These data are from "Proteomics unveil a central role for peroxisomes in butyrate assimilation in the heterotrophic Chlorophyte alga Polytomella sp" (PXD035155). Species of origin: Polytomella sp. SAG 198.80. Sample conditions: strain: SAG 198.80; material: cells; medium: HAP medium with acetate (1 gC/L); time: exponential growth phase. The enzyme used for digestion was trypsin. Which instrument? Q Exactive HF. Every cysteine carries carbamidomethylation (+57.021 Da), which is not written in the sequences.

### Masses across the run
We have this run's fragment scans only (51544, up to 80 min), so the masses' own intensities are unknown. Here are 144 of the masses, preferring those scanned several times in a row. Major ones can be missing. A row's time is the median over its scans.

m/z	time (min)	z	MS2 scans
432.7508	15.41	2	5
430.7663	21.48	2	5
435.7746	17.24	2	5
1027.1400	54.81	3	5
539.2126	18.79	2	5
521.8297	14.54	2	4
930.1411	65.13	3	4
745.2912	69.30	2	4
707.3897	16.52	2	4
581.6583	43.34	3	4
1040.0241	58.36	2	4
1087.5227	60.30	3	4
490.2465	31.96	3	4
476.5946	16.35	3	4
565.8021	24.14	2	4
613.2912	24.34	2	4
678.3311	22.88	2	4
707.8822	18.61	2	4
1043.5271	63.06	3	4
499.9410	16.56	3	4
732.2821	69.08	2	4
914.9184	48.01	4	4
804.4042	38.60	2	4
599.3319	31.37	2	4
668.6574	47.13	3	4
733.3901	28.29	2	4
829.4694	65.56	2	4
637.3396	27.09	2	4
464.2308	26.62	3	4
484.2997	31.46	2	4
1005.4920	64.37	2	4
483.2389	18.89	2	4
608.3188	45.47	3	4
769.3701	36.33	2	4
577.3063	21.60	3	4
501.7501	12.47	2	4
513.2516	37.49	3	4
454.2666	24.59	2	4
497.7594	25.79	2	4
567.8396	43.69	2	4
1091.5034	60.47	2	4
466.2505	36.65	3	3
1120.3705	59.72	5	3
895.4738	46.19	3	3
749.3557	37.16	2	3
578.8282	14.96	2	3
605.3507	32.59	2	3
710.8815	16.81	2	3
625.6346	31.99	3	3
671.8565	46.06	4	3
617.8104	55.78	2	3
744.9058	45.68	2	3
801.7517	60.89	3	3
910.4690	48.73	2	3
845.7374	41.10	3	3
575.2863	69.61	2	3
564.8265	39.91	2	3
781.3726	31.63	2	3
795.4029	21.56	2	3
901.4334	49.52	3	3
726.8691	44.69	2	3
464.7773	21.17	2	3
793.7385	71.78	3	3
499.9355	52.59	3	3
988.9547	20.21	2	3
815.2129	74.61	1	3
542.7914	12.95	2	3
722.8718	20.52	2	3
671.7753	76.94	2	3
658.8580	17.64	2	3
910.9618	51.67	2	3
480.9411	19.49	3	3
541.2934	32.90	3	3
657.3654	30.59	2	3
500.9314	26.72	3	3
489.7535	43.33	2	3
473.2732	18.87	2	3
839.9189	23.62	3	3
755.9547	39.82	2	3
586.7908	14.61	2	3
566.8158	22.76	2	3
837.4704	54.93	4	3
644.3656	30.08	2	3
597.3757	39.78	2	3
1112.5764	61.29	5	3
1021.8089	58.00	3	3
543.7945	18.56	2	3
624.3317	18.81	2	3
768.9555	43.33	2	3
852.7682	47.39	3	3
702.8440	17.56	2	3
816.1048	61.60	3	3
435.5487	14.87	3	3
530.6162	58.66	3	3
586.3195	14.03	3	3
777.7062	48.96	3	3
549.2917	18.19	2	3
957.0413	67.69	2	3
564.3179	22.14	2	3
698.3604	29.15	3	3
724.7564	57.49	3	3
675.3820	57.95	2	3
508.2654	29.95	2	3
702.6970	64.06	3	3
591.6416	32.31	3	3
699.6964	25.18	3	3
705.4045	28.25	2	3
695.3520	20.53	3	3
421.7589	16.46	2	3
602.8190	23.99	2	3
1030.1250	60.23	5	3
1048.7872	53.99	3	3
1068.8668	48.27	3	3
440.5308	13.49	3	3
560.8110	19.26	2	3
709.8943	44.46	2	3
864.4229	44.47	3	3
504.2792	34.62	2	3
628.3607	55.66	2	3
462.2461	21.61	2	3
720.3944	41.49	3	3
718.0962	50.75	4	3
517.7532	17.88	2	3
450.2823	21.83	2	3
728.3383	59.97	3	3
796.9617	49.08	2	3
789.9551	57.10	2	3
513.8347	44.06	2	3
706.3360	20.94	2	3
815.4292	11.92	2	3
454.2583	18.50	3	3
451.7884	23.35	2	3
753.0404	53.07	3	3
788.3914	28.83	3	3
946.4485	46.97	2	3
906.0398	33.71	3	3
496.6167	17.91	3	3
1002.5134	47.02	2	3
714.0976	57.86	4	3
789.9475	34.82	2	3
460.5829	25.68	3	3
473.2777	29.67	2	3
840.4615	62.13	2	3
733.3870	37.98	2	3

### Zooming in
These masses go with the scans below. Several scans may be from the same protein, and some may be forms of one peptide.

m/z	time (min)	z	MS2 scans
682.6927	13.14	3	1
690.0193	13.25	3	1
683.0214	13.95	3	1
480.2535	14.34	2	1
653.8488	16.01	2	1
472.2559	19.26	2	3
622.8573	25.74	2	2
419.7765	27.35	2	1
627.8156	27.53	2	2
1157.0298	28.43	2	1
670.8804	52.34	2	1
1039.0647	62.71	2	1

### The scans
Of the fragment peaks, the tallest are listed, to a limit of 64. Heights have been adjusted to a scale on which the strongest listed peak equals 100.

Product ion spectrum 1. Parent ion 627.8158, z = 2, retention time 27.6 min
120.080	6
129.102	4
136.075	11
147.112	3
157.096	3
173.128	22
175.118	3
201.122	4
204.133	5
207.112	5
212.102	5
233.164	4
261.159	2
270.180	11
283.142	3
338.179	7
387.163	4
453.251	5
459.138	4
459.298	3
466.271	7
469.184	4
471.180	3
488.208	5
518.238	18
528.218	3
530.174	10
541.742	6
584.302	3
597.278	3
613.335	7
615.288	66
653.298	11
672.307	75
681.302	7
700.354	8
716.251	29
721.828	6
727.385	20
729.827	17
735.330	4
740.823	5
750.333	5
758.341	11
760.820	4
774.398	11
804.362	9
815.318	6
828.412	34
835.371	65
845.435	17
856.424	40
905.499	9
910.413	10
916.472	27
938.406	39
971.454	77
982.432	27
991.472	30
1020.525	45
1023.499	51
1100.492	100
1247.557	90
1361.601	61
First choice: SFDFRPGMIGK
Chance of being right: 90%
Matched peaks: 1020.525 y9, 938.406 b8, 653.298 b5, 910.413 a8, 905.499 y8, 120.080 imm F, 204.133 y2, 207.112 a2, 453.251 y8(2+), 129.102 y1-H2O, 584.302 y10(2+), 147.112 y1

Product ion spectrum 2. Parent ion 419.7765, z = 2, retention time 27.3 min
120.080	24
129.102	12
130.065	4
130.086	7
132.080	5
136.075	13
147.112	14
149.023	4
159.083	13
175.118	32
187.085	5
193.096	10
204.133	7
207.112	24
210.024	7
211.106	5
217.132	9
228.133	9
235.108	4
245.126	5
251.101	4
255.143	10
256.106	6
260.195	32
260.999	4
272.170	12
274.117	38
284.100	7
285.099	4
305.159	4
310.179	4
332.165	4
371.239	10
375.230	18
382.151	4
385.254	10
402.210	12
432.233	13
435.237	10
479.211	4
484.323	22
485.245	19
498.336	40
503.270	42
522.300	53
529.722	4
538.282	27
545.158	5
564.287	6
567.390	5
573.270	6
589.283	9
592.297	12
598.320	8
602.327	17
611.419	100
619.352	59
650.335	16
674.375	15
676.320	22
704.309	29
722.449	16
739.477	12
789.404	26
First choice: VQLLIPR
Chance of being right: 99%
Matched peaks: 611.419 y5, 498.336 y4, 175.118 y1, 722.449 y6-NH3, 739.477 y6, 272.170 y2, 255.143 y2-NH3, 385.254 y3, 228.133 b2, 211.106 b2-NH3

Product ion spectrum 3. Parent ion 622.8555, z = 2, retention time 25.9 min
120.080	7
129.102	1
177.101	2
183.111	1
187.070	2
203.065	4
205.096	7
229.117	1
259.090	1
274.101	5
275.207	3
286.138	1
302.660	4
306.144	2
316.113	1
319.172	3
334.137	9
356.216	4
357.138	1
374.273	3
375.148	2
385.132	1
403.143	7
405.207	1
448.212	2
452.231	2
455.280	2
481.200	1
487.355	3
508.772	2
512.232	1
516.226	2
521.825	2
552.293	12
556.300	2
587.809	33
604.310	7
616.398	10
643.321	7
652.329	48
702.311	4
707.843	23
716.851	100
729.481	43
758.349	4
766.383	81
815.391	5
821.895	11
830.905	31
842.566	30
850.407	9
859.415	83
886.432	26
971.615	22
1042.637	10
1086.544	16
First choice: SDAEILEIVKK
Chance of being right: 99%
Matched peaks: 729.481 y6, 842.566 y7, 971.615 y8, 1042.637 y9, 616.398 y5, 403.143 b4, 274.101 b3, 758.349 b7, 203.065 b2, 356.216 internal EIL, 487.355 y4, 275.207 y2, 374.273 y3, 521.825 y9(2+), 455.280 internal LEIV, 375.148 a4, 516.226 b5, 385.132 b4-H2O, 129.102 y1-H2O, 316.113 internal DAE

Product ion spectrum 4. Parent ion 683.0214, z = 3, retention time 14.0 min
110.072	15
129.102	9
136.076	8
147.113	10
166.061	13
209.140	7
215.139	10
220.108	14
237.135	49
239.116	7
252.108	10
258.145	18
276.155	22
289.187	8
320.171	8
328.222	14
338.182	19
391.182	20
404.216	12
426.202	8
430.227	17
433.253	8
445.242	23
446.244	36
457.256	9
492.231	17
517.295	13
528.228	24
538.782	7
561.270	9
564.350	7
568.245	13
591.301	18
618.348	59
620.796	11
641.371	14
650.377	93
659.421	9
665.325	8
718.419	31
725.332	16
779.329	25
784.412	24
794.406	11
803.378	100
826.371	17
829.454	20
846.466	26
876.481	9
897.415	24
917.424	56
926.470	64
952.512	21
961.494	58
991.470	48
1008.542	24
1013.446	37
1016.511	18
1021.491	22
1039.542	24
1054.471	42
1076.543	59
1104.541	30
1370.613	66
First choice: VHTILISTQHNPDVTN[Deamidated]EK
Chance of being right: 99%
Matched peaks: 803.378 y7, 1370.613 y12, 917.424 y8, 237.135 b2, 1054.471 y9, 528.228 internal PDVTN[Deamidated], 276.155 y2, 391.182 y3, 338.182 b3, 591.301 y5, 258.145 y2-H2O, 430.227 internal ISTQ, 492.231 y4, 110.072 imm H, 328.222 internal TIL, 147.113 y1, 129.102 y1-H2O, 659.421 b6-H2O, 320.171 b3-H2O, 209.140 a2, 564.350 b5

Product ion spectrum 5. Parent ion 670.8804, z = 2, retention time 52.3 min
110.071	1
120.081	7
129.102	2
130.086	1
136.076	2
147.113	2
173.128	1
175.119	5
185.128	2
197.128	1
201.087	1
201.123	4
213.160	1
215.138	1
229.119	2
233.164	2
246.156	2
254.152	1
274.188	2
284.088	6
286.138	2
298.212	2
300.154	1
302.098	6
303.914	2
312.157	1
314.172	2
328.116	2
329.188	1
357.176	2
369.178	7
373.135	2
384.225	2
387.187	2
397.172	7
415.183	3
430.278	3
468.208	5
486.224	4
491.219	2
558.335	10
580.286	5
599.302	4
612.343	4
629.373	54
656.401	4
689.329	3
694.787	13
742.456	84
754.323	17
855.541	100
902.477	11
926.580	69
First choice: no reliable match

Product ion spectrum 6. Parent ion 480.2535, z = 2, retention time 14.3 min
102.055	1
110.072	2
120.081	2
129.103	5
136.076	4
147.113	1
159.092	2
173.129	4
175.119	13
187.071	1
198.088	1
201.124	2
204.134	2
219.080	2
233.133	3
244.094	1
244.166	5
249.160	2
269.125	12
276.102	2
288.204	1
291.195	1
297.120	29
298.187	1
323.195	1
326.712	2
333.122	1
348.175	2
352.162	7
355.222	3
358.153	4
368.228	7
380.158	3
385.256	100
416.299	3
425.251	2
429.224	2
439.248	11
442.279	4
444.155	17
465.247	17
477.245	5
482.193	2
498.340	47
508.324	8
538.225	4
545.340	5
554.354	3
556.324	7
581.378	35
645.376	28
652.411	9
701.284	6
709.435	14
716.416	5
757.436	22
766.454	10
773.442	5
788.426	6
First choice: EGGAM[Oxidation]IPIR
Chance of being right: 99%
Matched peaks: 385.256 y3, 498.340 y4, 581.378 y5-CH4SO, 297.120 b4-H2O, 645.376 y5, 444.155 b5-H2O, 709.435 y7-CH4SO, 175.119 y1, 766.454 y8-CH4SO, 652.411 y6-CH4SO, 368.228 y3-NH3, 773.442 y7, 716.416 y6, 276.102 internal GAM[Oxidation], 219.080 internal AM[Oxidation], 288.204 y2, 333.122 internal GGAM[Oxidation], 323.195 y5(2+), 102.055 a1, 187.071 b2, 244.094 b3

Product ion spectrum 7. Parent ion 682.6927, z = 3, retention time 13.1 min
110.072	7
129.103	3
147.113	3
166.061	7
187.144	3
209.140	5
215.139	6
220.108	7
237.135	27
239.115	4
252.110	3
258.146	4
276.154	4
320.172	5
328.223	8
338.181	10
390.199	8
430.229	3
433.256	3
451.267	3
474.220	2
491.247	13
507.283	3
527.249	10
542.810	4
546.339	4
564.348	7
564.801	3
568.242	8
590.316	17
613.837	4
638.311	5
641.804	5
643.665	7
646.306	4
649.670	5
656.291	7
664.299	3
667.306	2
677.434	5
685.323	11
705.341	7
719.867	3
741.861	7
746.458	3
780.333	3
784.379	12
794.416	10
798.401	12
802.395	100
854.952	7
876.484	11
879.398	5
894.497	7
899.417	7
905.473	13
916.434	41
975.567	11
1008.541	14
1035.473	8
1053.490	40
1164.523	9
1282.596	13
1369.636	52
Compared with scan 4, the neutral mass is about 0.99 Da lighter. Shared peaks include that scan's b2, b3, b5, y1 and y2. Moved by the same mass: that scan's y3 to 390.199, y4 to 491.247, y5 to 590.316, y7 to 802.395, y8 to 916.434.
First choice: VHTILISTQHNPDVTNEK
Chance of being right: 99%
Matched peaks: 802.395 y7, 1369.636 y12, 916.434 y8, 1053.490 y9, 237.135 b2, 590.316 y5, 1282.596 y11, 905.473 y16(2+), 491.247 y4, 798.401 y14(2+), 784.379 y7-H2O, 685.323 y12(2+), 975.567 b9-H2O, 527.249 y9(2+), 338.181 b3, 1164.523 y10-NH3, 328.223 internal TIL, 390.199 y3, 1035.473 y9-H2O, 705.341 y6, 656.291 internal PDVTNE, 741.861 y13(2+), 110.072 imm H, 564.348 b5, 854.952 y15(2+), 899.417 y8-NH3, 215.139 internal TI, 649.670 y17(3+), 209.140 a2, 320.172 b3-H2O, 677.434 b6, 641.804 y11(2+), 546.339 b5-H2O, 239.115 internal HT, 276.154 y2, 613.837 b11-H2O(2+), 258.146 y2-H2O, 433.256 b8(2+), 451.267 b4, 129.103 y1-H2O, 746.458 b7-H2O, 252.110 internal HN, 147.113 y1, 719.867 b13-H2O(2+), 187.144 internal TI-CO, 430.229 internal ISTQ, 474.220 y4-NH3

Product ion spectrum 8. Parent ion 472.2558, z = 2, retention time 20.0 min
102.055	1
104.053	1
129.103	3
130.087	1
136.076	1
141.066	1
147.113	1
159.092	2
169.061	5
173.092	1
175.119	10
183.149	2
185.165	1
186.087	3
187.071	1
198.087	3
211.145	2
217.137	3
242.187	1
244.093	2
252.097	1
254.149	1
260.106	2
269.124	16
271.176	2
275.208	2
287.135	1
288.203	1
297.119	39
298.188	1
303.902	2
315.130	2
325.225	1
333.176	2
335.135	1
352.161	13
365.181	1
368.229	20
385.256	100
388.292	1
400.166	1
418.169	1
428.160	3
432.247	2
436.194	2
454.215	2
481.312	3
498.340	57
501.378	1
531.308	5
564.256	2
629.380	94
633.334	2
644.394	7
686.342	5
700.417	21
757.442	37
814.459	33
Relative to scan 6, the neutral mass is about 16.00 Da lighter. Recurring here: scan 6's b2, b3, y1, y2, y3 and y4. Moved by the same mass: scan 6's y5 to 629.380, y6 to 700.417, y7 to 757.442.
First choice: EGGAMIPIR
Chance of being right: 99%
Matched peaks: 385.256 y3, 629.380 y5, 498.340 y4, 297.119 b4-H2O, 757.442 y7, 814.459 y8, 700.417 y6, 368.229 y3-NH3, 175.119 y1, 169.061 b2-H2O, 428.160 b5-H2O, 186.087 internal GGA, 481.312 y4-NH3, 183.149 internal IP-CO, 315.130 b4, 244.093 b3, 211.145 internal IP, 271.176 y2-NH3, 260.106 internal GAM, 287.135 a4, 104.053 imm M, 288.203 y2, 102.055 a1, 187.071 b2

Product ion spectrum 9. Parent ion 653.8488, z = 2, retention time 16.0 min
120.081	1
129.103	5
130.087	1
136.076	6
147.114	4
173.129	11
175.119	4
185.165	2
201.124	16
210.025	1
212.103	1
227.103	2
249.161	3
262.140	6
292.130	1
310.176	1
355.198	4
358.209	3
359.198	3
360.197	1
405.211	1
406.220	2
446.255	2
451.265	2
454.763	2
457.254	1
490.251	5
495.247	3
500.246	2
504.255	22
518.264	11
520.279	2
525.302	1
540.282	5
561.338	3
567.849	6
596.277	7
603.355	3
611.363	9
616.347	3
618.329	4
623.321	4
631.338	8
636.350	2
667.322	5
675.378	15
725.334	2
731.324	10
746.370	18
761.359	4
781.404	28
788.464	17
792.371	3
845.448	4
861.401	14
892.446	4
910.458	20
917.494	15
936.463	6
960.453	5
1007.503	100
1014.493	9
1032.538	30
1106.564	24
First choice: TVVPEKYLDDK
Chance of being right: 99%
Matched peaks: 1007.503 y8, 781.404 y6, 1106.564 y9, 504.255 y8(2+), 910.458 y7, 746.370 internal PEKYLD, 201.124 b2, 173.129 a2, 518.264 internal PEKY, 262.140 y2, 136.076 imm Y, 129.103 y1-H2O, 490.251 y4, 355.198 internal PEK, 892.446 y7-H2O, 147.114 y1, 495.247 y8-H2O(2+), 520.279 internal KYLD, 227.103 internal PE, 130.087 y1-NH3, 457.254 b8-NH3(2+)

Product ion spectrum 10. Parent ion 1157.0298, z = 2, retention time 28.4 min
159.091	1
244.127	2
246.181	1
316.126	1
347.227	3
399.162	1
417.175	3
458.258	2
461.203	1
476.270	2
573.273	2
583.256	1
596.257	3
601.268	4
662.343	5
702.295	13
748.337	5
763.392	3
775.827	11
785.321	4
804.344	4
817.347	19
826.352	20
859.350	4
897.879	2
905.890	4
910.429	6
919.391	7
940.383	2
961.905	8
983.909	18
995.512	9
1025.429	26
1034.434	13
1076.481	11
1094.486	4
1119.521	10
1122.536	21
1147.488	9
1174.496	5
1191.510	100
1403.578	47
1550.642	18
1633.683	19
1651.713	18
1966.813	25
First choice: TAAYGHFGRDDPDFTWETVK
Chance of being right: 99%
Matched peaks: 1191.510 b11, 1403.578 b13, 1025.429 b18-H2O(2+), 1966.813 b17, 1122.536 y9, 826.352 b15(2+), 1633.683 b15-H2O, 817.347 b15-H2O(2+), 1550.642 b14, 983.909 b17(2+), 1651.713 b15, 702.295 b13(2+), 1034.434 b18(2+), 775.827 b14(2+), 1076.481 b10, 919.391 b16(2+), 748.337 b7, 662.343 y5, 601.268 b6, 763.392 y6, 596.257 b11(2+), 347.227 y3, 417.175 internal TWE, 476.270 y4, 573.273 a6, 244.127 b3, 458.258 y4-H2O, 399.162 internal TWE-H2O, 583.256 b6-H2O, 246.181 y2, 159.091 imm W, 316.126 internal WE

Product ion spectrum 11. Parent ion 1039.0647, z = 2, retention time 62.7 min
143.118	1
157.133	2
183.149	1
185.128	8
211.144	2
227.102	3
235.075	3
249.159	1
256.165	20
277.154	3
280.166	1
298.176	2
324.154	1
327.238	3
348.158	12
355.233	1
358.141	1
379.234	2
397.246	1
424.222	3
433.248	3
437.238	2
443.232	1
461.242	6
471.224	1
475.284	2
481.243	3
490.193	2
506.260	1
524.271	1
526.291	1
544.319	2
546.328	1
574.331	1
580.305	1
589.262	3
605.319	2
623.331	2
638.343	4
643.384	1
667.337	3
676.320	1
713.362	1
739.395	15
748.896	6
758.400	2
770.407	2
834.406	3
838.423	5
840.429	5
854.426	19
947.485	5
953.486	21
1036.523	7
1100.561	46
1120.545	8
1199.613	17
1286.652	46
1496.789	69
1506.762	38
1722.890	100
First choice: AIAVPEPLSVFVDTYGTGIK
Chance of being right: 99%
Matched peaks: 1722.890 y16, 1496.789 y14, 1286.652 y12, 1100.561 y10, 953.486 y9, 256.165 b3, 854.426 y8, 1199.613 y11, 739.395 y7, 185.128 b2, 748.896 y14(2+), 638.343 y6, 227.102 internal PE, 327.238 a4, 298.176 internal PLS, 475.284 y5, 157.133 a2, 211.144 internal PL, 437.238 internal PEPL, 183.149 internal PL-CO, 280.166 internal PLS-H2O, 355.233 b4, 324.154 internal PEP, 524.271 internal PEPLS

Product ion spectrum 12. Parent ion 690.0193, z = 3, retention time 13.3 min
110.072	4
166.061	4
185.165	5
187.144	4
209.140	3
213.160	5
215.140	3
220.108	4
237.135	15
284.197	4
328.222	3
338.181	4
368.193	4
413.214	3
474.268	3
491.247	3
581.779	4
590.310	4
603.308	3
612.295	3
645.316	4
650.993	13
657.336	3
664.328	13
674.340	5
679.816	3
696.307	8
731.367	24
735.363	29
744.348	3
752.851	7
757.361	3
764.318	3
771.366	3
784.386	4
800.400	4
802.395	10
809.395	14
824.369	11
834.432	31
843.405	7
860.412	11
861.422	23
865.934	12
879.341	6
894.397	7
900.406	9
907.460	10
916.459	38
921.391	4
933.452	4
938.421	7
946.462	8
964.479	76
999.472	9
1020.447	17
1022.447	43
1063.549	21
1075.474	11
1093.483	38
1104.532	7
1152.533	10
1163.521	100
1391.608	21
Relative to scan 7, the neutral mass is about 21.98 Da heavier. The peaks in common include scan 7's b2, b3, y4 and y5. Moved by the same mass, divided by the ion's charge: that scan's y7 to 824.369, y8 to 938.421, y9 to 1075.474, y12 to 1391.608, y12(2+) to 696.307.
First choice: VHTILISTQHNPDVTNEK with a sodium ion in place of a proton (+21.982 Da); the site is not settled
Chance of being right: 90%
Matched peaks: 916.459 y16(2+), 731.367 b13-NH3(2+), 1391.608 y12, 237.135 b2, 809.395 y14(2+), 865.934 y15(2+), 824.369 y7, 1075.474 y9, 907.460 y16-H2O(2+), 696.307 y12(2+), 938.421 y8, 752.851 y13(2+), 110.072 imm H, 590.310 y5, 338.181 b3, 921.391 y8-NH3, 800.400 y14-H2O(2+), 744.348 y13-NH3(2+), 209.140 a2, 328.222 internal TIL, 491.247 y4

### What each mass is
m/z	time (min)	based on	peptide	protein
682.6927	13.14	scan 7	VHTILISTQHNPDVTNEK	S-adenosylmethionine synthase (A0A7S0YBR9)
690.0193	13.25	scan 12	VHTILISTQHNPDVTNEK with a sodium ion in place of a proton (+21.982 Da); the site is not settled	S-adenosylmethionine synthase (A0A7S0YBR9)
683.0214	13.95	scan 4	VHTILISTQHNPDVTN[Deamidated]EK	S-adenosylmethionine synthase (A0A7S0YBR9)
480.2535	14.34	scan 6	EGGAM[Oxidation]IPIR	S-adenosylmethionine synthase (A0A7S0YBR9)
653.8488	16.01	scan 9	TVVPEKYLDDK	S-adenosylmethionine synthase (A0A7S0YBR9)
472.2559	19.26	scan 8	EGGAMIPIR	S-adenosylmethionine synthase (A0A7S0YBR9)
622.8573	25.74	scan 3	SDAEILEIVKK	S-adenosylmethionine synthase (A0A7S0YBR9)
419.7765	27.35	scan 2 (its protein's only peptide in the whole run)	VQLLIPR	Uncharacterized protein (A0A7S0UUI6) (rests on one peptide)
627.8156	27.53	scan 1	SFDFRPGMIGK	S-adenosylmethionine synthase (A0A7S0YBR9)
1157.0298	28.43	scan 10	TAAYGHFGRDDPDFTWETVK	S-adenosylmethionine synthase (A0A7S0YBR9)
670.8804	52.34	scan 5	unknown	-
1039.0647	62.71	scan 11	AIAVPEPLSVFVDTYGTGIK	S-adenosylmethionine synthase (A0A7S0YBR9)

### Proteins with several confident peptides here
- Scans 1, 3, 4, 6, 7, 8, 9, 10, 11 and 12: 7 peptides of S-adenosylmethionine synthase (PPAR00522_LOCUS7771, A0A7S0YBR9, Polytomella parva). These scans cover residues 182-208, 220-230, 312-353 and 367-386 of its 389 residues.